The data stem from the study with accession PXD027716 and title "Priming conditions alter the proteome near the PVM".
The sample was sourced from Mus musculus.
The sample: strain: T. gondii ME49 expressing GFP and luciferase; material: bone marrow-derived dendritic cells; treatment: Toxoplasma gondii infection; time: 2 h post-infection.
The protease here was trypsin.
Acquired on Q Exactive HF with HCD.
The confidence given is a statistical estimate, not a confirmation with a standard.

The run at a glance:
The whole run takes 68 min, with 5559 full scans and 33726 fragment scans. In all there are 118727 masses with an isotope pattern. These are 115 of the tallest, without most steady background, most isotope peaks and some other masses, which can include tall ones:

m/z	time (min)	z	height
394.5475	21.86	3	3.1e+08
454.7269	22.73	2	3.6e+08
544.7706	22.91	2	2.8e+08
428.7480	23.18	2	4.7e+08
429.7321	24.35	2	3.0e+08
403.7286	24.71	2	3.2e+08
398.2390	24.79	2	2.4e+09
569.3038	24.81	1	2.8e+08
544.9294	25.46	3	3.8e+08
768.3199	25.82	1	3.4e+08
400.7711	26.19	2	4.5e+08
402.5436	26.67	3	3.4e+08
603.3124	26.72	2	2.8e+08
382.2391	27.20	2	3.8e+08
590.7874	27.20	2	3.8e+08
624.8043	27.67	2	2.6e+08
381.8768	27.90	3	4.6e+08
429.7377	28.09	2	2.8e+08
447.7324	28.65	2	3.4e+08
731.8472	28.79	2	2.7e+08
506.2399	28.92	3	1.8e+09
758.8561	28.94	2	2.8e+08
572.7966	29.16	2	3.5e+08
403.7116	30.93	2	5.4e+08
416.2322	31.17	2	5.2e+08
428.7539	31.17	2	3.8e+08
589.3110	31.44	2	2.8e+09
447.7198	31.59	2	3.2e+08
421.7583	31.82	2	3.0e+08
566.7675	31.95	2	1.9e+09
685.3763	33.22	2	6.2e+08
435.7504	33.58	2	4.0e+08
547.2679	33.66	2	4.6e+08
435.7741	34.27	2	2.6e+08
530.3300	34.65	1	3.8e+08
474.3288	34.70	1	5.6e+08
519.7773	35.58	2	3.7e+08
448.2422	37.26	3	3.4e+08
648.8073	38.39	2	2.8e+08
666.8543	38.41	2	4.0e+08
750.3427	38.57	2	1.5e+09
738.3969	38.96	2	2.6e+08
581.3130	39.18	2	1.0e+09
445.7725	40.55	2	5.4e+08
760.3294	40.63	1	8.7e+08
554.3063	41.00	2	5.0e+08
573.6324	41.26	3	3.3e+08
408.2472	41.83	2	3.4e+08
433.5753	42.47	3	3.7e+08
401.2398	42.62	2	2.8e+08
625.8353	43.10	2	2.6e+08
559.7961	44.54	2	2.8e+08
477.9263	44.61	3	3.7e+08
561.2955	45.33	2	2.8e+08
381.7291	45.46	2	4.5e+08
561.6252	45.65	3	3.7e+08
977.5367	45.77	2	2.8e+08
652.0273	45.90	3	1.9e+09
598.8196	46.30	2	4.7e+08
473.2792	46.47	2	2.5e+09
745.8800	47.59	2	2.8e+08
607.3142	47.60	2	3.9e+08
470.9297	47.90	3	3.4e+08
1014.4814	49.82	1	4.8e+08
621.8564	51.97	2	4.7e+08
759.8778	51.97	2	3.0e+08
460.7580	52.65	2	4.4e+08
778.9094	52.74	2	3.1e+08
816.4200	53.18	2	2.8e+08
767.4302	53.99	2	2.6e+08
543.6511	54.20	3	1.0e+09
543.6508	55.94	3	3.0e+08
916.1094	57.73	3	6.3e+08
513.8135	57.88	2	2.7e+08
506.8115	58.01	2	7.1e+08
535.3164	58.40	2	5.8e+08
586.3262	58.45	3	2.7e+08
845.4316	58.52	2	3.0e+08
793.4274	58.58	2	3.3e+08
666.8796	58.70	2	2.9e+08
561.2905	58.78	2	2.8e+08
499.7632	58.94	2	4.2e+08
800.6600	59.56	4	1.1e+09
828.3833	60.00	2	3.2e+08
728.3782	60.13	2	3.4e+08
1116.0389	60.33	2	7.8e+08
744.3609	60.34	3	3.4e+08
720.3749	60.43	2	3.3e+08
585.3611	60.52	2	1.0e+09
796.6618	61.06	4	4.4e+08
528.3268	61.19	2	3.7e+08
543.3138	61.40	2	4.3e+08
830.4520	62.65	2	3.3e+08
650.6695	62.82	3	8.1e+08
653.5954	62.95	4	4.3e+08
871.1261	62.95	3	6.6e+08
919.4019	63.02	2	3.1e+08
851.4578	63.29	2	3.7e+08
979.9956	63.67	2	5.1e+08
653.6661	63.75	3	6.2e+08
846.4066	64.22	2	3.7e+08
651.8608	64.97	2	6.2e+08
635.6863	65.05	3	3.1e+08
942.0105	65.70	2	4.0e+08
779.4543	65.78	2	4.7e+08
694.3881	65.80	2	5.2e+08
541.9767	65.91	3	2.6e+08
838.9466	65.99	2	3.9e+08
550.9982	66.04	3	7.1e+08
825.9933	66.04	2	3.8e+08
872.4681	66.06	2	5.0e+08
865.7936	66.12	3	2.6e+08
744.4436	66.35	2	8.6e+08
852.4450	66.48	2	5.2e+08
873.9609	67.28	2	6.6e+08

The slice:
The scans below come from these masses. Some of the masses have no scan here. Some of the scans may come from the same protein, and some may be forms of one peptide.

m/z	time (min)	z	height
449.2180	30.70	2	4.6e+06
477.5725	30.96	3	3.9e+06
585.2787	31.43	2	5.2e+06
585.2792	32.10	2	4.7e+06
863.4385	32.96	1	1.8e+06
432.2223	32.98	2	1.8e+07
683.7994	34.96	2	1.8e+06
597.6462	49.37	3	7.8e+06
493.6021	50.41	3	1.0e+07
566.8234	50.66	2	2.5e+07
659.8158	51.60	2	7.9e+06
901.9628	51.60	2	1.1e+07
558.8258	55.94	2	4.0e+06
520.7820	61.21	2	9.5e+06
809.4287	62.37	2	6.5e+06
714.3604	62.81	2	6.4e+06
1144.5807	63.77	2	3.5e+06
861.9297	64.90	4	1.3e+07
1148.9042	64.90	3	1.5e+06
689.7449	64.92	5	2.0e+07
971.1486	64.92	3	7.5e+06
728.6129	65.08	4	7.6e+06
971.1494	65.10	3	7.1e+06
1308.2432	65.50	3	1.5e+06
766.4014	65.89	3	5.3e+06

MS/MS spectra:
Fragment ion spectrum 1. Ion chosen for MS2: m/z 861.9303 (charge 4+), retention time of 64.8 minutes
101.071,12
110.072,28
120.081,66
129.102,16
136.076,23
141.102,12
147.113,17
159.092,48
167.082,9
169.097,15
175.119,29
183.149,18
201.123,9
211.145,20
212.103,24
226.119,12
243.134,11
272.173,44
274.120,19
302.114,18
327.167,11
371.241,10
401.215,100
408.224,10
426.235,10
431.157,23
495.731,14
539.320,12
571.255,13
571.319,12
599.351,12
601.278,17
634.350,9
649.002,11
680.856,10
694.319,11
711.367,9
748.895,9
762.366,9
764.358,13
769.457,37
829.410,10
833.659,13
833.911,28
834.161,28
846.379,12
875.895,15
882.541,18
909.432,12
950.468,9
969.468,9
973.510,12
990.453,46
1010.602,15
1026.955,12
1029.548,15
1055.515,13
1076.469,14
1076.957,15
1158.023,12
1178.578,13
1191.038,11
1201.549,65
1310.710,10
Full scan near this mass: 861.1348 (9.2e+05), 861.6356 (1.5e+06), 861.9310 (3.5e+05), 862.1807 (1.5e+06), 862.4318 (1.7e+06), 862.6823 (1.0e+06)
Fragment ions:
110.072 → imm(H)
120.081 → imm(F)
141.102 → int. PA-CO
159.092 → imm(W)
169.097 → int. PA
175.119 → y1
183.149 → a2
201.123 → int. TV
211.145 → b2
212.103 → int. PN
226.119 → int. PAG
243.134 → int. LE
327.167 → int. PAGT
401.215 → y3
426.235 → int. PAGTV
495.731 → y8++
539.320 → b6
601.278 → y10++
694.319 → y11++
764.358 → y6
833.659 → y30++++
833.911 → y30++++ iso1
834.161 → y30++++ iso2
875.895 → y14++
969.468 → y25+++
990.453 → y8
1029.548 → b20++
1191.038 → y20++
1201.549 → y10
Best match: IPAGTVLEIAVGALHHDPEHWPNPETFDPER 0.90

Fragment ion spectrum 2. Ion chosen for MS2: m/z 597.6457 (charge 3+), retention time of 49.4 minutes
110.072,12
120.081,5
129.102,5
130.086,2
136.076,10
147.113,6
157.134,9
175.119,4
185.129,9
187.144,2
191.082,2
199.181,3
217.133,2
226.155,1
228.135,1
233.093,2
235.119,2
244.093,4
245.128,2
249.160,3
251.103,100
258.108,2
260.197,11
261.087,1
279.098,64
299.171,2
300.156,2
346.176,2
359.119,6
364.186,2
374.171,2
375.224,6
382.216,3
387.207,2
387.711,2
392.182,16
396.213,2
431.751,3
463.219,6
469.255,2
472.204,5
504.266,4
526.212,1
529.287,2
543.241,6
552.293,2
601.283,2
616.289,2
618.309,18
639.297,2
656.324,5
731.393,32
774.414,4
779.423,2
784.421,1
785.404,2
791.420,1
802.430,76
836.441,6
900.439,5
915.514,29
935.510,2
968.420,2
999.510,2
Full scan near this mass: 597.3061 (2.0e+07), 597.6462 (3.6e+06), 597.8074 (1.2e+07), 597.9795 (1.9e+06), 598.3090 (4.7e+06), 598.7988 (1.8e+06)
Fragment ions:
110.072 → imm(H)
120.081 → imm(F)
175.119 → y1
235.119 → b2
387.207 → b7-H2O++
387.711 → b7-H2O++ iso1
396.213 → b7++
469.255 → y3
529.287 → b5-H2O
552.293 → y4-CH4SO
616.289 → y4
779.423 → y6-CH4SO
791.420 → b7
836.441 → y7-CH4SO
900.439 → y7
935.510 → y8-CH4SO
999.510 → y8
Best match: HPKPSPFVGNLM(ox)FFR isolated at M+1 0.70; or none of these 0.30

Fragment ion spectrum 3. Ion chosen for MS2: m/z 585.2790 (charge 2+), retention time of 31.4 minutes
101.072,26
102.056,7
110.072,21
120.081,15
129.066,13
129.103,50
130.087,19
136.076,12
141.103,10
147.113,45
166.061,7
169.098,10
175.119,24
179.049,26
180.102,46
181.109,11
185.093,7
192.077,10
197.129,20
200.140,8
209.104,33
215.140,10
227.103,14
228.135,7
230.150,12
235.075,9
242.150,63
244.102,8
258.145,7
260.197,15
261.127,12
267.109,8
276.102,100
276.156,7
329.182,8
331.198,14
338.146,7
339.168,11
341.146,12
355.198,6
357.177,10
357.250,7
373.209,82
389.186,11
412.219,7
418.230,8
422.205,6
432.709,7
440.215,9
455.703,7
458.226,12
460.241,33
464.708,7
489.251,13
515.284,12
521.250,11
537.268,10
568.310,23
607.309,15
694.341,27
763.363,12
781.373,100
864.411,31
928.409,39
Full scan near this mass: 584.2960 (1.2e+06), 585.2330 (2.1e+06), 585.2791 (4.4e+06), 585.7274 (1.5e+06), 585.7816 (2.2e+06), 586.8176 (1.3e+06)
Fragment ions:
101.072 → a2
102.056 → imm(E)
120.081 → imm(F)
129.066 → b2
129.103 → y1-H2O
130.087 → y1-NH3
147.113 → y1
185.093 → int. SP
227.103 → int. PE
235.075 → int. M(ox)S
242.150 → b3
258.145 → y2-H2O
261.127 → int. LM(ox)
276.156 → y2
355.198 → y3-H2O
373.209 → y3
389.186 → b4
412.219 → b5-CH4SO
432.709 → y8-CH4SO++
455.703 → y8-H2O++
460.241 → y4
464.708 → y8++
489.251 → y9-CH4SO++
521.250 → y9++
607.309 → y5
694.341 → y6
763.363 → y7-H2O
781.373 → y7
864.411 → y8-CH4SO
928.409 → y8
Best match: GALM(ox)SSFSPEK 0.99

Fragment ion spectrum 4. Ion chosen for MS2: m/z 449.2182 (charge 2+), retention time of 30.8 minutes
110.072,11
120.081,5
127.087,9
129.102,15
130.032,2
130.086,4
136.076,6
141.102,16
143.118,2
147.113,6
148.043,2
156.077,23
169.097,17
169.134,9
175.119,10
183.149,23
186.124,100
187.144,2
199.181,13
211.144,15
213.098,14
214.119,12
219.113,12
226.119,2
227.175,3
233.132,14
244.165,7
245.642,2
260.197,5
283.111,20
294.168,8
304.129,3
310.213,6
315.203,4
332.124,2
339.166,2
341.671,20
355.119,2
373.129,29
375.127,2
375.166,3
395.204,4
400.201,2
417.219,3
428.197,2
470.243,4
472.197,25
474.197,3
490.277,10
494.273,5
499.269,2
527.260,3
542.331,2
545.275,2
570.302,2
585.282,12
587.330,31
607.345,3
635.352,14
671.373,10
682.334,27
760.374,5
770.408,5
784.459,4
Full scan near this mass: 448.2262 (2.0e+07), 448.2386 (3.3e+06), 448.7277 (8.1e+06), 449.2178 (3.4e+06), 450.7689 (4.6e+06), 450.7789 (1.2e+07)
Fragment ions:
120.081 → imm(F)
136.076 → imm(Y)
175.119 → y1
245.642 → y4++
283.111 → a2
294.168 → y5++
417.219 → parent-CH4SO++
490.277 → y4
570.302 → y5-NH3
587.330 → y5
Best match: M(ox)YPPAFR 0.90

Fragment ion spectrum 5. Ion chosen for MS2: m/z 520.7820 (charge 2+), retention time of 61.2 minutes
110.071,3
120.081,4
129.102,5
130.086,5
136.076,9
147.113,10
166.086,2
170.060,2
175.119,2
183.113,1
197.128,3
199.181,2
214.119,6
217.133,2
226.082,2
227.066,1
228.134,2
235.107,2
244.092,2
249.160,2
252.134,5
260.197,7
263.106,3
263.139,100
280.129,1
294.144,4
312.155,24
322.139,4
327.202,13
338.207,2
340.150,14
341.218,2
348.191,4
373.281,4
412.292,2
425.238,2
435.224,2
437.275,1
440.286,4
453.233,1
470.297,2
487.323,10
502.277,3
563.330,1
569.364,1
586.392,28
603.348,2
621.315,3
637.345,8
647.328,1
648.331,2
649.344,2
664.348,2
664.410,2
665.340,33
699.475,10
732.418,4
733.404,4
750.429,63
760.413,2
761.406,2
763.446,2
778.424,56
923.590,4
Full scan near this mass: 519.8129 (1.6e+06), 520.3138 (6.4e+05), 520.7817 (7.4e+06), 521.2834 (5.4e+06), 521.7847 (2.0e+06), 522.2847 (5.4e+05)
Fragment ions:
120.081 → imm(F)
136.076 → imm(Y)
166.086 → y1
263.139 → y2
502.277 → b4
637.345 → a5
647.328 → b5-H2O
665.340 → b5
750.429 → a6
760.413 → b6-H2O
778.424 → b6
Best match: RPFTYLPF 0.95

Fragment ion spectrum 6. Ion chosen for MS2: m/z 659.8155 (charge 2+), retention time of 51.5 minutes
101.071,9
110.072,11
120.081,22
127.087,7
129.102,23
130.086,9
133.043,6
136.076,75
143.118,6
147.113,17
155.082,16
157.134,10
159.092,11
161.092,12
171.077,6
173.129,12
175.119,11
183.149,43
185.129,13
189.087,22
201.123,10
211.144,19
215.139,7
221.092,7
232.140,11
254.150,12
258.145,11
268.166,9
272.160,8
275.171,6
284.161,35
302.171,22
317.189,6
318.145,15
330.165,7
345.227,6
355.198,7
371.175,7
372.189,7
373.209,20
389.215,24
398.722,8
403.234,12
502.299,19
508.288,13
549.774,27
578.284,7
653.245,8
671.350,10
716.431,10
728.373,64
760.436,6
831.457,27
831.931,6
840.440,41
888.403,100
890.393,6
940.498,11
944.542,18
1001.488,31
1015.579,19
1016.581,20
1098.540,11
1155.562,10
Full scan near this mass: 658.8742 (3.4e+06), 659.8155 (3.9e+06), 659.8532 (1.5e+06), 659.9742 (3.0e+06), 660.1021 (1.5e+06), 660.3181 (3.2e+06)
Fragment ions:
133.043 → imm(C(cam))
136.076 → imm(Y)
175.119 → y1
221.092 → b2
232.140 → y2
268.166 → int. GPL
318.145 → b3
345.227 → y3
371.175 → int. PLC(cam)
508.288 → y4
549.774 → y9++
578.284 → y10++
671.350 → y5
728.373 → y6
888.403 → y7
1001.488 → y8
1098.540 → y9
1155.562 → y10
Best match: YGPLC(cam)GYYLGR 0.99
Likely also present: TSIAIDTIINQK [z=2] - y1 147.113, b2 189.087, y2 275.171, b3 302.171, b4 373.209, y3 389.215, y4 502.299, y6 716.431, y7 831.457, y8 944.542, y9 1015.579

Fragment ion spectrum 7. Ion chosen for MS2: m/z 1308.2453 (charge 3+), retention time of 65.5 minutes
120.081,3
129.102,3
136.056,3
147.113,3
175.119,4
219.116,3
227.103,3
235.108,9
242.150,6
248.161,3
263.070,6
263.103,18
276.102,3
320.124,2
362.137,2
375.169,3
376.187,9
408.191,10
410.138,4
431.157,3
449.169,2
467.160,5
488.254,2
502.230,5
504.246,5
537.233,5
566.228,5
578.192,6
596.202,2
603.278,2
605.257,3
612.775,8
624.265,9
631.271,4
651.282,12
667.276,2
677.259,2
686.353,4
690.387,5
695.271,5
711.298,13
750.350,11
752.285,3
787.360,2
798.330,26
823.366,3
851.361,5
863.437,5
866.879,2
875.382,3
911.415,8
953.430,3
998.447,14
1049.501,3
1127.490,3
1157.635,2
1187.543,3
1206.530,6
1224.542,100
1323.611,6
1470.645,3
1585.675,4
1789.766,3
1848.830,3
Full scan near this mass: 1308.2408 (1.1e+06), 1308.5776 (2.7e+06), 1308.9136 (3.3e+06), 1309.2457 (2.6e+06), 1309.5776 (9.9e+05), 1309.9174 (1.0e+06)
Fragment ions:
120.081 → imm(F)
129.102 → y1-H2O
147.113 → y1
227.103 → int. PE
235.108 → a2
242.150 → int. LQ
248.161 → y2
263.070 → int. DM(ox)
263.103 → b2
320.124 → int. GFD
362.137 → int. DM(ox)V
376.187 → b3
408.191 → y3
410.138 → int. FDM(ox)
449.169 → int. EGFD
467.160 → int. GFDM(ox)
504.246 → b4
537.233 → y4
612.775 → y11++
624.265 → y5
667.276 → b5
711.298 → y6
798.330 → y7
866.879 → y15++
875.382 → b15++
911.415 → y8
953.430 → b17++
998.447 → y9
1127.490 → y10
1206.530 → y11-H2O
1224.542 → y11
1323.611 → y12
1470.645 → y13
1585.675 → y14
1789.766 → y16
1848.830 → b16
Best match: DFLQM(diox)VLDAQHSMNSVGVEGFDM(ox)VPESLSSSEC(cam)TK 0.85; or none of these 0.15

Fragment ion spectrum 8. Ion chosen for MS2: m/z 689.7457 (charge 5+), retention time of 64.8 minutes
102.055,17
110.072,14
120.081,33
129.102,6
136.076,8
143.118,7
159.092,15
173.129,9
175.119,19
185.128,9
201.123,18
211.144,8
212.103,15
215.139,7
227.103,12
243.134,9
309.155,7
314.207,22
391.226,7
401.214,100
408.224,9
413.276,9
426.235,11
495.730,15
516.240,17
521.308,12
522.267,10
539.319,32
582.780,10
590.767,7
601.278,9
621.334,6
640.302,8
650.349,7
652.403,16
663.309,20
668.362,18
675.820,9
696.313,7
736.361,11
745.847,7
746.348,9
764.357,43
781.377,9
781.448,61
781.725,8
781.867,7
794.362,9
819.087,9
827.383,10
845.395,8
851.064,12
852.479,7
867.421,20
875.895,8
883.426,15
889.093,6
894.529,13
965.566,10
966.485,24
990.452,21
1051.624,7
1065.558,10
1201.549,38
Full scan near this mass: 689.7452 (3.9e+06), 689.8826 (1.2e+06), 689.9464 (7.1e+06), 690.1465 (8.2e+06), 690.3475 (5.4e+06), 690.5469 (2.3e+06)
The same neutral mass as scan 1, in a different charge state and at about the same time. Recurring here: that scan's y1, y3, y6, y8, y8++, y10, y10++ and y14++.
Fragment ions:
102.055 → imm(E)
110.072 → imm(H)
120.081 → imm(F)
159.092 → imm(W)
173.129 → int. TV-CO
175.119 → y1
185.128 → int. IA
201.123 → int. TV
211.144 → b2
212.103 → int. PN
215.139 → int. LE-CO
227.103 → int. PE
243.134 → int. LE
309.155 → int. PNP
314.207 → int. TVL
401.214 → y3
426.235 → int. PAGTV
495.730 → y8++
516.240 → y4
521.308 → b6-H2O
539.319 → b6
601.278 → y10++
652.403 → b7
663.309 → y5
746.348 → y6-H2O
764.357 → y6
781.448 → b8
794.362 → y20+++
819.087 → b23+++
851.064 → y22+++
875.895 → y14++
894.529 → b9
965.566 → b10
990.452 → y8
1201.549 → y10
Best match: IPAGTVLEIAVGALHHDPEHWPNPETFDPER 0.99

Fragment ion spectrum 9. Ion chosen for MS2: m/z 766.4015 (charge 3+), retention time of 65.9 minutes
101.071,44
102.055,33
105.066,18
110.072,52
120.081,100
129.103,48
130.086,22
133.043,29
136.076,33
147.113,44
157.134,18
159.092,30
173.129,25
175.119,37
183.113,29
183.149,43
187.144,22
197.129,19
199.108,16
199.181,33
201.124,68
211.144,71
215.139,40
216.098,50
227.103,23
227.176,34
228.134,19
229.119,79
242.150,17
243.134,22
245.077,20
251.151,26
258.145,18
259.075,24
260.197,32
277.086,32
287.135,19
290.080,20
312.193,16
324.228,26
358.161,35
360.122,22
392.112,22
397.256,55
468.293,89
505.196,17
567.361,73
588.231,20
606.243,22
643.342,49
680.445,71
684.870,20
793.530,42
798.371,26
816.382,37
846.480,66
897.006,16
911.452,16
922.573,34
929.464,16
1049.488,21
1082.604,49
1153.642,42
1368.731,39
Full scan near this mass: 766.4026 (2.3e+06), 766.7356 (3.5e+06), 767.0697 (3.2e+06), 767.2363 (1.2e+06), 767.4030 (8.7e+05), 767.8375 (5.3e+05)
Fragment ions:
101.071 → imm(Q)
102.055 → imm(E)
110.072 → imm(H)
129.103 → y1-H2O
130.086 → y1-NH3
133.043 → imm(C(cam))
147.113 → y1
183.149 → int. PL-CO
199.108 → int. TP
199.181 → int. LI-CO
201.124 → a2
211.144 → int. PL
215.139 → int. EL-CO
216.098 → int. SQ
227.176 → int. LI
229.119 → b2
243.134 → int. EL
245.077 → int. DE
251.151 → int. HL
259.075 → int. EM(ox)-H2O
260.197 → y2
277.086 → int. EM(ox)
287.135 → int. SQA
290.080 → int. C(cam)E
312.193 → int. TPL
324.228 → int. PLI
358.161 → b3
392.112 → int. DEM(ox)
397.256 → y3
468.293 → y4
505.196 → b4
567.361 → y5
588.231 → b5-H2O
606.243 → b5
680.445 → y6
684.870 → y12++
793.530 → y7
798.371 → b7-H2O
816.382 → b7
846.480 → y15++
897.006 → y16++
911.452 → b8-H2O
922.573 → y8
929.464 → b8
1082.604 → y9
1153.642 → y10
1368.731 → y12
Best match: LDEM(ox)TPLISQAC(cam)ELLVAHLK 0.99

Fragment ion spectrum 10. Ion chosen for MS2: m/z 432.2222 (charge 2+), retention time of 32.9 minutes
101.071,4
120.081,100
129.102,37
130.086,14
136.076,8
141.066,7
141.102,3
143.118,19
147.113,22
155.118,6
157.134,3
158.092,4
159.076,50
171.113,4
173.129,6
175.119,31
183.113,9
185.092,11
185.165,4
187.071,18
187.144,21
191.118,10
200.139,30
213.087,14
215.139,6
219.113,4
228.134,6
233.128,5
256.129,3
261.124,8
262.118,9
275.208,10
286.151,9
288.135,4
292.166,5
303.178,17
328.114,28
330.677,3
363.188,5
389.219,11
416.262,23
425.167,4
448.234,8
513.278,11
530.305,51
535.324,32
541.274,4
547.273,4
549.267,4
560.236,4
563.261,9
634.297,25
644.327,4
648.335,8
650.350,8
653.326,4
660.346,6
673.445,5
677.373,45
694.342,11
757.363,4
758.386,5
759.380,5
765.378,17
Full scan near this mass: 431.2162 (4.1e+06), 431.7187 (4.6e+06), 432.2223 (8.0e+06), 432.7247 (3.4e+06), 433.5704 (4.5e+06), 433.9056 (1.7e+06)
Fragment ions:
101.071 → imm(Q)
120.081 → imm(F)
158.092 → y1-NH3
159.076 → a2
175.119 → y1
187.071 → b2
191.118 → int. AF-CO
200.139 → int. NI-CO
219.113 → int. AF
228.134 → int. NI
262.118 → int. FN
286.151 → y2-NH3
303.178 → y2
330.677 → y5-NH3++
416.262 → y3
513.278 → y4-NH3
530.305 → y4
660.346 → y5-NH3
677.373 → y5
Best match: DAFNIQR 0.99

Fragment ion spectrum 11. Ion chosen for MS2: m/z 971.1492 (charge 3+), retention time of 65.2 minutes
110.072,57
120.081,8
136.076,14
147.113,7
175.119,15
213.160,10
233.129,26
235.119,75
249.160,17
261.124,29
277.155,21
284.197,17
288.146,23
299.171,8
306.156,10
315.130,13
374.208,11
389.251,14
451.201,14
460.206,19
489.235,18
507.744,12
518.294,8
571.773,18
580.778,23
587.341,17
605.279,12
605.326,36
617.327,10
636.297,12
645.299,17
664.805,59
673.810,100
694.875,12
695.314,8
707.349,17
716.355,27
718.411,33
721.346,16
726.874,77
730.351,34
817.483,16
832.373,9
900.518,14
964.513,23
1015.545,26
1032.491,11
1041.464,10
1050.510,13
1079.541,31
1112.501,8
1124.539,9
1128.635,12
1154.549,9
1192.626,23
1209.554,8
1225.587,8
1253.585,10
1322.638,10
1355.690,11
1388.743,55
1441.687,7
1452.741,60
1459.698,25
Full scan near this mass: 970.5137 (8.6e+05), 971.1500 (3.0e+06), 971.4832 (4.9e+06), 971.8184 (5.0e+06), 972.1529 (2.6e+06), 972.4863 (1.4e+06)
Fragment ions:
110.072 → imm(H)
136.076 → imm(Y)
175.119 → y1
213.160 → int. VI
233.129 → int. PY-CO
235.119 → b2
249.160 → int. YL-CO
261.124 → int. PY
277.155 → int. YL
288.146 → b3-H2O
306.156 → b3
315.130 → int. QEG
374.208 → int. LPY
389.251 → y3
451.201 → b8-H2O++
460.206 → b8++
489.235 → int. PYLD
507.744 → b9-H2O++
518.294 → y4
571.773 → b10-H2O++
580.778 → b10++
605.326 → y5
636.297 → b11-H2O++
645.299 → b11++
664.805 → b12-H2O++
673.810 → b12++
694.875 → y12-CH4SO++
695.314 → b6
718.411 → y6
721.346 → b13-H2O++
726.874 → y12++
730.351 → b13++
817.483 → y7
832.373 → b7
900.518 → y8-CH4SO
964.513 → y8
1015.545 → y9-CH4SO
1032.491 → b9
1079.541 → y9
1192.626 → y10
1253.585 → b22-NH3++
1355.690 → y11
1388.743 → y12-CH4SO
1441.687 → b13-H2O
1452.741 → y12
1459.698 → b13
Best match: HPAPEYHSLQEGLPYLDM(ox)VISETLR 0.99

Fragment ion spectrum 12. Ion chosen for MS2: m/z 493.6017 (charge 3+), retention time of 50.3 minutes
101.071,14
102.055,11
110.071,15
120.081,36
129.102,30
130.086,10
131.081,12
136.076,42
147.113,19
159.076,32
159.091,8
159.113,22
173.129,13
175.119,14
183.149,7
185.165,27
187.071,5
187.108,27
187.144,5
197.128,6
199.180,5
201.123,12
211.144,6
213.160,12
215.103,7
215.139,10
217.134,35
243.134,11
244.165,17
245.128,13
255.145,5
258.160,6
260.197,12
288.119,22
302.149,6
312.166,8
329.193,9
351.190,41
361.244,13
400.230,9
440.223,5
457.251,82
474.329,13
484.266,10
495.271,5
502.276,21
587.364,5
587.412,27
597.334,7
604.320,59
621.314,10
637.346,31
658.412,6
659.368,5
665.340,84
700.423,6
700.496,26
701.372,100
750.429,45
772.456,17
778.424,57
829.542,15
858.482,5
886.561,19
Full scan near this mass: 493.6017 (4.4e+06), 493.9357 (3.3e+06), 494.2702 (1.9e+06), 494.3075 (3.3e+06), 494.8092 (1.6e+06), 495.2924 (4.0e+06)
Compared with scan 5, this peptide measures about 438.23 Da heavier. The peaks in common include scan 5's b4, b5 and b6. Shifted by that mass: that scan's y1 to 604.320 (y6 here), y2 to 701.372 (y7 here).
Fragment ions:
120.081 → imm(F)
136.076 → imm(Y)
175.119 → y1
183.149 → int. LP-CO
211.144 → int. LP
217.134 → int. PF-CO
245.128 → int. PF
255.145 → y2-NH3
302.149 → int. PFG
312.166 → y3-NH3
329.193 → y3
351.190 → y7++
400.230 → y4
440.223 → y5-NH3
457.251 → y5
484.266 → b4-H2O
502.276 → b4
604.320 → y6
637.346 → a5
665.340 → b5
701.372 → y7
750.429 → a6
778.424 → b6
Best match: RPFTYLPFGAGPR 0.99
Likely also present: TGEILLTLK [z=2] - y1 147.113, b2 159.076, y2 260.197, b3 288.119, y3 361.244, y4 474.329, y5 587.412, y6 700.496, y7 829.542, y8 886.561

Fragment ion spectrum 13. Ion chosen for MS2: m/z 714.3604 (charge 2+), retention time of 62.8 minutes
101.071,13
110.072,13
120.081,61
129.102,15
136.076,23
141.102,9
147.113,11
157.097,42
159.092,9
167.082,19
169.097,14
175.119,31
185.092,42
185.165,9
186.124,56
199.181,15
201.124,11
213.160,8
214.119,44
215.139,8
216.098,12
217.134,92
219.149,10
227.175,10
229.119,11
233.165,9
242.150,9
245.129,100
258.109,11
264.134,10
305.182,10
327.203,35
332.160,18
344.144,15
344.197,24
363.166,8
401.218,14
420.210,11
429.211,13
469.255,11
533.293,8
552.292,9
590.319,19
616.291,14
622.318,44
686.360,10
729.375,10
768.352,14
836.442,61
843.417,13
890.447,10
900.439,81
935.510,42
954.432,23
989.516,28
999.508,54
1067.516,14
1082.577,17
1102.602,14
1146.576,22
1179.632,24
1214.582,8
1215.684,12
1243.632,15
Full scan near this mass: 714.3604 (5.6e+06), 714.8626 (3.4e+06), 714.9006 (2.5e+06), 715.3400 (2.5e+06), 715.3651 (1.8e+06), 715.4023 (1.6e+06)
Fragment ions:
120.081 → imm(F)
157.097 → a2
167.082 → b2-H2O
175.119 → y1
185.092 → b2
264.134 → b3-H2O
332.160 → int. SPF
344.197 → int. PFV
401.218 → a4
429.211 → b4
469.255 → y3
552.292 → y4-CH4SO
590.319 → y10-CH4SO++
616.291 → y4
622.318 → y10++
729.375 → y5
836.442 → y7-CH4SO
843.417 → y6
900.439 → y7
935.510 → y8-CH4SO
999.508 → y8
1082.577 → y9-CH4SO
1146.576 → y9
1179.632 → y10-CH4SO
1243.632 → y10
Best match: PSPFVGNLM(ox)FFR 0.99

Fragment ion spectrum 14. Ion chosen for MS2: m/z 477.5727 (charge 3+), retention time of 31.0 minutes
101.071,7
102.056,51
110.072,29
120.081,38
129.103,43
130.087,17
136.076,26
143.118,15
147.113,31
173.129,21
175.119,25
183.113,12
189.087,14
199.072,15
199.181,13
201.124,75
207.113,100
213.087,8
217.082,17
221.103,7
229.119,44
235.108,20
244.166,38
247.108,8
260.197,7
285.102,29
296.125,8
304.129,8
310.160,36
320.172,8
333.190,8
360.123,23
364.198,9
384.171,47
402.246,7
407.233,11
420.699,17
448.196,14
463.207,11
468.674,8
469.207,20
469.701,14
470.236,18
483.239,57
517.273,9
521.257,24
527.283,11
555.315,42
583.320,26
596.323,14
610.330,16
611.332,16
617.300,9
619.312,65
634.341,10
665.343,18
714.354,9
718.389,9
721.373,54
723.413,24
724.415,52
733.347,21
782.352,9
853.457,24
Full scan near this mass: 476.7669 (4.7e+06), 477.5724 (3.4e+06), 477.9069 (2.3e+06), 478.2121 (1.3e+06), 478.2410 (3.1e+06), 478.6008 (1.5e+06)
Fragment ions:
102.056 → imm(E)
110.072 → imm(H)
129.103 → y1-H2O
130.087 → y1-NH3
147.113 → y1
221.103 → b2-CH4SO
260.197 → y2
285.102 → b2
310.160 → y5++
320.172 → b3-CH4SO
360.123 → int. PDM(ox)
384.171 → b3
407.233 → y3
483.239 → b4
555.315 → y5-CH4SO
596.323 → b5
619.312 → y5
665.343 → b6-H2O
Best match: M(ox)HVVISEPDM(ox)IK 0.99
Likely also present: TRPDLISEDVQR [z=3] - y1 175.119, y3 402.246, b4 470.236, y4 517.273, b5 583.320, y6 733.347

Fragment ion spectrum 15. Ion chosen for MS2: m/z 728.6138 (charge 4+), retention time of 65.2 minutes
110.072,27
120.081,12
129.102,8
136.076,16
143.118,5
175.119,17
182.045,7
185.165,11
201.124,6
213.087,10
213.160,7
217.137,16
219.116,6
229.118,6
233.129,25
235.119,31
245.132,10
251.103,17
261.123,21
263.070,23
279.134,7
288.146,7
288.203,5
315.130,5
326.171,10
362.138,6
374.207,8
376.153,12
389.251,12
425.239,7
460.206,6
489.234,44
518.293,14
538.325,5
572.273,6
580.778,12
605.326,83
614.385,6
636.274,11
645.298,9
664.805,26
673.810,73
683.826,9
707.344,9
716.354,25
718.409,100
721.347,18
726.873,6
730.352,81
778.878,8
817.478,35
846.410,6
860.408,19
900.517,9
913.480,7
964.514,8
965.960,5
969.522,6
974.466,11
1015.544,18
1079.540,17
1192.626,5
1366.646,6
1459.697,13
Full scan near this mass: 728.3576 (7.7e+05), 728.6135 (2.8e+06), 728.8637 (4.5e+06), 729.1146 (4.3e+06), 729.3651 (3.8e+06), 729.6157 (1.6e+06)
The same neutral mass as scan 11, at another charge and at about the same time. Shared peaks include that scan's y4, y5, y6, y7, y8, y9, y10 and y12++.
Fragment ions:
110.072 → imm(H)
136.076 → imm(Y)
175.119 → y1
185.165 → int. VI-CO
201.124 → int. SL
213.160 → int. VI
229.118 → int. LD
233.129 → int. PY-CO
235.119 → b2
261.123 → int. PY
263.070 → int. DM(ox)
288.146 → b3-H2O
288.203 → y2
315.130 → int. QEG
362.138 → int. DM(ox)V
374.207 → int. LPY
376.153 → int. LDM(ox)
389.251 → y3
460.206 → b8++
489.234 → int. PYLD
518.293 → y4
580.778 → b10++
605.326 → y5
636.274 → int. PYLDM(ox)
645.298 → b11++
664.805 → b12-H2O++
673.810 → b12++
718.409 → y6
721.347 → b13-H2O++
726.873 → y12++
730.352 → b13++
778.878 → b14++
817.478 → y7
860.408 → b15++
900.517 → y8-CH4SO
964.514 → y8
965.960 → b17-NH3++
974.466 → b17++
1015.544 → y9-CH4SO
1079.540 → y9
1192.626 → y10
1459.697 → b13
Best match: HPAPEYHSLQEGLPYLDM(ox)VISETLR 0.99

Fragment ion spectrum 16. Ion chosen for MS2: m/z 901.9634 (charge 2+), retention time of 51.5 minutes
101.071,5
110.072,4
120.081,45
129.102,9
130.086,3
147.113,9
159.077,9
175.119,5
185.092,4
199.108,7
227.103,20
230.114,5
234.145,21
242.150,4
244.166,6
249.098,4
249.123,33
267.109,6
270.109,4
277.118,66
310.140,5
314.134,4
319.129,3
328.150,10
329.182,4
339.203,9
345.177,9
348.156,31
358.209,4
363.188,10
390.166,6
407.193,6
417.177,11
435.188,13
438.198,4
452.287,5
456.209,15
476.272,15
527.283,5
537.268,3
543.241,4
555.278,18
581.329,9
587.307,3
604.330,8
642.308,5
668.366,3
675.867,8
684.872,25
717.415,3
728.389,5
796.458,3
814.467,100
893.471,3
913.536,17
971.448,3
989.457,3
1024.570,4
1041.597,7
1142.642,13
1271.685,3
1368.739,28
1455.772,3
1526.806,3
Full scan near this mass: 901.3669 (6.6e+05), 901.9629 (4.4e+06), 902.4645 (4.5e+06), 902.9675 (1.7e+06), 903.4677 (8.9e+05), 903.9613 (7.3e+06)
Fragment ions:
101.071 → imm(Q)
120.081 → imm(F)
129.102 → y1-H2O
130.086 → y1-NH3
147.113 → y1
159.077 → int. AS
185.092 → int. SP
199.108 → int. PE-CO
227.103 → int. PE
230.114 → int. TQ
234.145 → y2
242.150 → int. LQ
249.123 → a2
277.118 → b2
310.140 → int. PET-H2O
314.134 → int. SPE
328.150 → int. PET
329.182 → int. TQV
339.203 → int. PLQ
345.177 → y3-H2O
348.156 → b3
363.188 → y3
407.193 → a4
417.177 → b4-H2O
435.188 → b4
452.287 → int. PLQL
456.209 → int. PETQ
476.272 → y4
555.278 → int. PETQV
581.329 → int. PLQLE
587.307 → y5-NH3
604.330 → y5
668.366 → int. PLQLES
675.867 → y12-H2O++
684.872 → y12++
717.415 → y6
728.389 → y13++
796.458 → y7-H2O
814.467 → y7
913.536 → y8
971.448 → b9-H2O
989.457 → b9
1024.570 → y9-NH3
1041.597 → y9
1142.642 → y10
1271.685 → y11
1368.739 → y12
1455.772 → y13
1526.806 → y14
Best match: FEASPETQVPLQLESK 0.99

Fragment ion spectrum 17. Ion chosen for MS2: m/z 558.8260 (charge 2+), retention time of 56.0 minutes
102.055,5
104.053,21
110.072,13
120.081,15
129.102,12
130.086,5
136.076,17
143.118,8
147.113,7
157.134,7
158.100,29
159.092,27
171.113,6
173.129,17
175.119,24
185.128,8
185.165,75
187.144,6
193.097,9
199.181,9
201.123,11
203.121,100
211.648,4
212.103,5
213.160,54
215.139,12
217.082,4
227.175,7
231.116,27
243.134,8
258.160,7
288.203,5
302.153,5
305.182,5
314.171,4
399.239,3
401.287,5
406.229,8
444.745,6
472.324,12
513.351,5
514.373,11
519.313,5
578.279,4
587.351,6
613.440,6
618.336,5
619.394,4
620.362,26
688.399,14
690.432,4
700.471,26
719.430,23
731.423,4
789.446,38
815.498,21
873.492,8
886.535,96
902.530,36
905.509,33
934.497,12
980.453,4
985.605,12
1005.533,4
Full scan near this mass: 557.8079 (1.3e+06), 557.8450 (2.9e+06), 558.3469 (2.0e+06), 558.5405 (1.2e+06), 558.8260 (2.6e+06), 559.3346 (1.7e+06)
Fragment ions:
104.053 → imm(M)
175.119 → y1
203.121 → a2
231.116 → b2
288.203 → y2
302.153 → b3
401.287 → y3
514.373 → y4
613.440 → y5
700.471 → y6
815.498 → y7
886.535 → y8
985.605 → y9
Best match: MVADSVLLLR 0.99
Likely also present: VLWVTLTGTK [z=2] - y1 147.113, b2 213.160, y3 305.182, b3 399.239, y4 406.229, y5 519.313, y6 620.362, y7 719.430, y8 905.509

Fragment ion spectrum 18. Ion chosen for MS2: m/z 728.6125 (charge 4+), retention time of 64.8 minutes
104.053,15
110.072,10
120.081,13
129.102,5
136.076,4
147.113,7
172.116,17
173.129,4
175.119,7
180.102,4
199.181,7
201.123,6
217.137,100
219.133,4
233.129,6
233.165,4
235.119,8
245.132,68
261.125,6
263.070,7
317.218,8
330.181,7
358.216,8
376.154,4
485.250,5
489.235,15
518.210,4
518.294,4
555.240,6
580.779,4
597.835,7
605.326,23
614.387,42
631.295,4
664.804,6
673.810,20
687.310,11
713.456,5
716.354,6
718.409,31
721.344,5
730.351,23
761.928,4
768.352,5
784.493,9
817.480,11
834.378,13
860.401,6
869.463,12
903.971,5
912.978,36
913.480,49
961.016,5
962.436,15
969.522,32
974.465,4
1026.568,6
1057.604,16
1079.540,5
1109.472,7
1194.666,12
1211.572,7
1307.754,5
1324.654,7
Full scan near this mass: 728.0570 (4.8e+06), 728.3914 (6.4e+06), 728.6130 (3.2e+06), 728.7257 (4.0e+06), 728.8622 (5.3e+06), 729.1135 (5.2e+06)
The same neutral mass as scan 11, in a different charge state and at about the same time. Shared peaks include that scan's b12++, b13++, y1, y4, y5, y6, y7 and y9.
Fragment ions:
104.053 → imm(M)
110.072 → imm(H)
136.076 → imm(Y)
175.119 → y1
235.119 → b2
376.154 → int. LDM(ox)
489.235 → int. PYLD
518.294 → y4
580.779 → b10++
605.326 → y5
664.804 → b12-H2O++
673.810 → b12++
718.409 → y6
721.344 → b13-H2O++
730.351 → b13++
817.480 → y7
974.465 → b17++
1079.540 → y9
Best match: HPAPEYHSLQEGLPYLDM(ox)VISETLR 0.99
Likely also present: MLISSEDVLHSWAVPSLGLK [z=3] - y1 147.113, b2 245.132, y3 317.218, b3 358.216, y6 614.387, y7 713.456, y8 784.493, y10 1057.604, y11 1194.666, y12 1307.754

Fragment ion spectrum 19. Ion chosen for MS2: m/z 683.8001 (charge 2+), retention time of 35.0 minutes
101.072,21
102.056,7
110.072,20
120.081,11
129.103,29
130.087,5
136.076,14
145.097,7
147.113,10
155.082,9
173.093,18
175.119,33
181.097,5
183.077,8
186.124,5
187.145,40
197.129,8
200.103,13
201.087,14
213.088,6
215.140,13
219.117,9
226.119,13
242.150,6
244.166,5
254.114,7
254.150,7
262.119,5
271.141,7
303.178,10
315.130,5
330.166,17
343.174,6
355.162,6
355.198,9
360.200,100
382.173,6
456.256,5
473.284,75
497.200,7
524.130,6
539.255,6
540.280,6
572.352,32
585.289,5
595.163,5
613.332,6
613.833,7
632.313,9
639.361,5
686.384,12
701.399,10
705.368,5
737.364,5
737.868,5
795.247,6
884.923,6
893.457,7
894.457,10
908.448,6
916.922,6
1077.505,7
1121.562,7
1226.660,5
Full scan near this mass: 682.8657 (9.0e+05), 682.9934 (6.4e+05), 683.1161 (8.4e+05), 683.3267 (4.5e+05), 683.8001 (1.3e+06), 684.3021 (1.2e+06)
Fragment ions:
101.072 → imm(Q)
102.056 → a1
173.093 → a2
175.119 → y1
183.077 → b2-H2O
200.103 → int. AQ
201.087 → b2
254.114 → b3-H2O
271.141 → int. AAQ
303.178 → y2
315.130 → int. AQD
343.174 → y3-NH3
360.200 → y3
382.173 → b4-H2O
456.256 → y4-NH3
473.284 → y4
497.200 → b5-H2O
524.130 → int. QDC(triox)E
572.352 → y5
701.399 → y6
795.247 → b7
Best match: EAAQDC(triox)EVLGQR 0.90

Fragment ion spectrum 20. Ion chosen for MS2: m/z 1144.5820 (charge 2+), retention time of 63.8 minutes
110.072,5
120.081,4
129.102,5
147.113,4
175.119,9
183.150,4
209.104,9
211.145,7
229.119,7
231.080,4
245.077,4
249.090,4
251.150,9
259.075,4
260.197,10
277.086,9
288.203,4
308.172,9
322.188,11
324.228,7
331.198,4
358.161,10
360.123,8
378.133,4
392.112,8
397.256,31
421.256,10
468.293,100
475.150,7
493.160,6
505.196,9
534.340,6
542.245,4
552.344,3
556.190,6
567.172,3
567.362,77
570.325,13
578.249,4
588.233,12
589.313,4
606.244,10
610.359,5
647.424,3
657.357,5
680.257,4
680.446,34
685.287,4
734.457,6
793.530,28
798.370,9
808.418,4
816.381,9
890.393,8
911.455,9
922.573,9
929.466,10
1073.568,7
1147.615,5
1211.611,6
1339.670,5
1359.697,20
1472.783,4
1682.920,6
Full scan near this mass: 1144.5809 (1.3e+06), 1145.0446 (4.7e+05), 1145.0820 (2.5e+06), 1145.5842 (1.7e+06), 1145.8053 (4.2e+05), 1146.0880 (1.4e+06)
Compared with scan 9, this peptide measures about 9.03 Da lighter. Recurring here: scan 9's y1, y2, y3, y4, y5, y6, y7 and y8. Shifted by that mass: scan 9's y9 to 1073.568, y12 to 1359.697.
Fragment ions:
110.072 → imm(H)
129.102 → y1-H2O
147.113 → y1
183.150 → int. PL-CO
209.104 → int. AH
211.145 → int. PL
229.119 → b2
231.080 → int. M(ox)T-H2O
245.077 → int. DE
249.090 → int. M(ox)T
251.150 → int. HL
259.075 → int. EM(ox)-H2O
260.197 → y2
277.086 → int. EM(ox)
308.172 → int. VAH
322.188 → int. AHL
324.228 → int. PLI
358.161 → b3
360.123 → int. EM(ox)T-H2O
378.133 → int. EM(ox)T
392.112 → int. DEM(ox)
397.256 → y3
421.256 → int. LVAH
468.293 → y4
493.160 → int. DEM(ox)T
505.196 → b4
542.245 → b5-CH4SO
567.362 → y5
578.249 → a5
588.233 → b5-H2O
606.244 → b5
610.359 → int. PLISQA
680.446 → y6
685.287 → b6-H2O
793.530 → y7
798.370 → b7-H2O
816.381 → b7
911.455 → b8-H2O
922.573 → y8
929.466 → b8
1073.568 → y9
1359.697 → y12
1472.783 → y13
1682.920 → y15
Best match: LDEM(ox)TPLISQAC(triox)ELLVAHLK 0.90

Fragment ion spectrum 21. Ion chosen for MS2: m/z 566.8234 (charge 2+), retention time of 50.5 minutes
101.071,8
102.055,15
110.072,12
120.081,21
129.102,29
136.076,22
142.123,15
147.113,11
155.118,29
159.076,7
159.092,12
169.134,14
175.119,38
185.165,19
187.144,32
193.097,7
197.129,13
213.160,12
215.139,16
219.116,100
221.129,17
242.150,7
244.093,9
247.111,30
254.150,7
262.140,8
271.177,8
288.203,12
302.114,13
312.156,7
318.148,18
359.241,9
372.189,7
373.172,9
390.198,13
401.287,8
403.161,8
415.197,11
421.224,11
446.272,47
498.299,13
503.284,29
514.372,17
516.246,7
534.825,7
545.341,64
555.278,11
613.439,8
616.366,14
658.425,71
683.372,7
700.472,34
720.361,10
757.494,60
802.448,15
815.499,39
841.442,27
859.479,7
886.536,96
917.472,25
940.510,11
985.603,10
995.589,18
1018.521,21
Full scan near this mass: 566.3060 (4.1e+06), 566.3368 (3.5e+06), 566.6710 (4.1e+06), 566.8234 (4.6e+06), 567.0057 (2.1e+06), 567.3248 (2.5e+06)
Against scan 17, this peptide measures about 15.99 Da heavier. Shared peaks include scan 17's y2, y3, y4, y5, y6, y7, y8 and y9. Shifted by that mass: that scan's b2 to 247.111, b3 to 318.148.
Fragment ions:
175.119 → y1
219.116 → a2
247.111 → b2
254.150 → b3-CH4SO
271.177 → y2-NH3
288.203 → y2
318.148 → b3
373.172 → int. VADS
401.287 → y3
514.372 → y4
534.825 → parent-CH4SO++
555.278 → b6-CH4SO
613.439 → y5
700.472 → y6
815.499 → y7
886.536 → y8
940.510 → b9-H2O
985.603 → y9
Best match: M(ox)VADSVLLLR 0.99
Likely also present: ITDWILQDK [z=2] - y1 147.113, b2 215.139, y2 262.140, y3 390.198, y4 503.284, b4 516.246, y5 616.366, y6 802.448, y7 917.472, y8 1018.521

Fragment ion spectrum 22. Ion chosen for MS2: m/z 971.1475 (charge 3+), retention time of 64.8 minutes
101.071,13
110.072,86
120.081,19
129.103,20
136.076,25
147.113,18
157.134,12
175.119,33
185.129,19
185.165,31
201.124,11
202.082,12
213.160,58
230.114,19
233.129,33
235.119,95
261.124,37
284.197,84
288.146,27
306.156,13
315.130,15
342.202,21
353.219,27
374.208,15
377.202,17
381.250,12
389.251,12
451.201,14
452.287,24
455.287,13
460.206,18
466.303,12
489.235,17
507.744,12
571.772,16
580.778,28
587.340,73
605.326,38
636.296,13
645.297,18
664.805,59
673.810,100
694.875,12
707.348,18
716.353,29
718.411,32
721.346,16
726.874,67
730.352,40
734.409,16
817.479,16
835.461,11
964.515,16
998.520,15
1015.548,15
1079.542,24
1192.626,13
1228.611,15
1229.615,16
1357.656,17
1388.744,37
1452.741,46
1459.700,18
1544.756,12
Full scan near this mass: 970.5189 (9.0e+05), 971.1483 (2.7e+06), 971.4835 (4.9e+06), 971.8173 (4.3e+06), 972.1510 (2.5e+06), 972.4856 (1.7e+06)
Same neutral mass as scan 18, at another charge and at about the same time. The peaks in common include scan 18's b10++, b12++, b13++, y1, y5, y6, y7 and y9.
Fragment ions:
101.071 → imm(Q)
110.072 → imm(H)
136.076 → imm(Y)
175.119 → y1
185.165 → int. VI-CO
201.124 → int. SL
213.160 → int. VI
233.129 → int. PY-CO
235.119 → b2
261.124 → int. PY
288.146 → b3-H2O
306.156 → b3
315.130 → int. QEG
374.208 → int. LPY
389.251 → y3
451.201 → b8-H2O++
460.206 → b8++
489.235 → int. PYLD
507.744 → b9-H2O++
571.772 → b10-H2O++
580.778 → b10++
605.326 → y5
636.296 → b11-H2O++
645.297 → b11++
664.805 → b12-H2O++
673.810 → b12++
694.875 → y12-CH4SO++
718.411 → y6
721.346 → b13-H2O++
726.874 → y12++
730.352 → b13++
817.479 → y7
964.515 → y8
1015.548 → y9-CH4SO
1079.542 → y9
1192.626 → y10
1388.744 → y12-CH4SO
1452.741 → y12
1459.700 → b13
Best match: HPAPEYHSLQEGLPYLDM(ox)VISETLR 0.99

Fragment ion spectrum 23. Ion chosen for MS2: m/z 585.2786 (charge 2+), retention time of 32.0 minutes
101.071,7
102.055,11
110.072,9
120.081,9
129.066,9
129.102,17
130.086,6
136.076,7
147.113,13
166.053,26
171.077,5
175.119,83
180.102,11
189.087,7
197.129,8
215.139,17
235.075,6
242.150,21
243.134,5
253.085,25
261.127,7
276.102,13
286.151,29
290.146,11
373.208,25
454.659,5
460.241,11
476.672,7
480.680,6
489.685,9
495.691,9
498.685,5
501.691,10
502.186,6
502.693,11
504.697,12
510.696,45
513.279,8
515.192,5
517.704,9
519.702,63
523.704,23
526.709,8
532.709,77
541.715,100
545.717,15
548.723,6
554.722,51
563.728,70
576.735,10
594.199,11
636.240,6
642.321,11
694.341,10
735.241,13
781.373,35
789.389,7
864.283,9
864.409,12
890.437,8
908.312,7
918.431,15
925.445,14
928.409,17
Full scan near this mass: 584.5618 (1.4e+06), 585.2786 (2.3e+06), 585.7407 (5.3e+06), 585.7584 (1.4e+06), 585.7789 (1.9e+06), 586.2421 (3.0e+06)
Same precursor as scan 3. Recurring here: that scan's b2, b3, y1, y3, y4, y6, y7 and y8.
Fragment ions:
101.071 → a2
102.055 → imm(E)
120.081 → imm(F)
129.066 → b2
129.102 → y1-H2O
130.086 → y1-NH3
147.113 → y1
242.150 → b3
373.208 → y3
460.241 → y4
694.341 → y6
781.373 → y7
864.409 → y8-CH4SO
928.409 → y8
Best match: GALM(ox)SSFSPEK 0.90
Likely also present: QRIDEFESM(ox) [z=2] - y1 166.053, y2 253.085, b4 513.279, b5 642.321, b6 789.389, b7 918.431

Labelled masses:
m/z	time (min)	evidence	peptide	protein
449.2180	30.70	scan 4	M(ox)YPPAFR	Tbxas1
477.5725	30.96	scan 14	M(ox)HVVISEPDM(ox)IK	Tbxas1
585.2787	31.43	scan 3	GALM(ox)SSFSPEK	Tbxas1
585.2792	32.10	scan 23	GALM(ox)SSFSPEK	Tbxas1
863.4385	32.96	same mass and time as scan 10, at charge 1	DAFNIQR	Tbxas1
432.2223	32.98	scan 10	DAFNIQR	Tbxas1
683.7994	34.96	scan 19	EAAQDC(triox)EVLGQR	Tbxas1
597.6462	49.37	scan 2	HPKPSPFVGNLM(ox)FFR isolated at M+1 (uncertain)	Tbxas1, if the peptide is right
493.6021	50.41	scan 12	RPFTYLPFGAGPR	Tbxas1
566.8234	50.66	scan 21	M(ox)VADSVLLLR	Tbxas1
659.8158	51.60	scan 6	YGPLC(cam)GYYLGR	Tbxas1
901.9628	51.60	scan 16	FEASPETQVPLQLESK	Tbxas1
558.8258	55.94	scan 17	MVADSVLLLR	Tbxas1
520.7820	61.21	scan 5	RPFTYLPF	Tbxas1
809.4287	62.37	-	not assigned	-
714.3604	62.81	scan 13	PSPFVGNLM(ox)FFR	Tbxas1
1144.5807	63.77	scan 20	LDEM(ox)TPLISQAC(triox)ELLVAHLK	Tbxas1
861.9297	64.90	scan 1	IPAGTVLEIAVGALHHDPEHWPNPETFDPER	Tbxas1
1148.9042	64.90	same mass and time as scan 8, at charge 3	IPAGTVLEIAVGALHHDPEHWPNPETFDPER	Tbxas1
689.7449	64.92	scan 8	IPAGTVLEIAVGALHHDPEHWPNPETFDPER	Tbxas1
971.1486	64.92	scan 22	HPAPEYHSLQEGLPYLDM(ox)VISETLR	Tbxas1
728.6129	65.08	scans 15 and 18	HPAPEYHSLQEGLPYLDM(ox)VISETLR	Tbxas1
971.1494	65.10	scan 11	HPAPEYHSLQEGLPYLDM(ox)VISETLR	Tbxas1
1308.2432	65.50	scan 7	DFLQM(diox)VLDAQHSMNSVGVEGFDM(ox)VPESLSSSEC(cam)TK	Tbxas1
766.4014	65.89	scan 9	LDEM(ox)TPLISQAC(cam)ELLVAHLK	Tbxas1

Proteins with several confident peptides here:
- Scans 1, 3, 4, 5, 6, 7, 8, 9, 10, 11, 12, 13, 14, 15, 16, 17, 18, 19, 20, 21, 22 and 23: 15 peptides of Thromboxane-A synthase (Tbxas1, P36423). These scans cover residues 49-60, 74-84, 86-97, 119-128, 137-167, 174-180, 277-311, 378-409, 413-455, 465-477 and 502-517 of its 533 residues. Scan 2 may belong here too.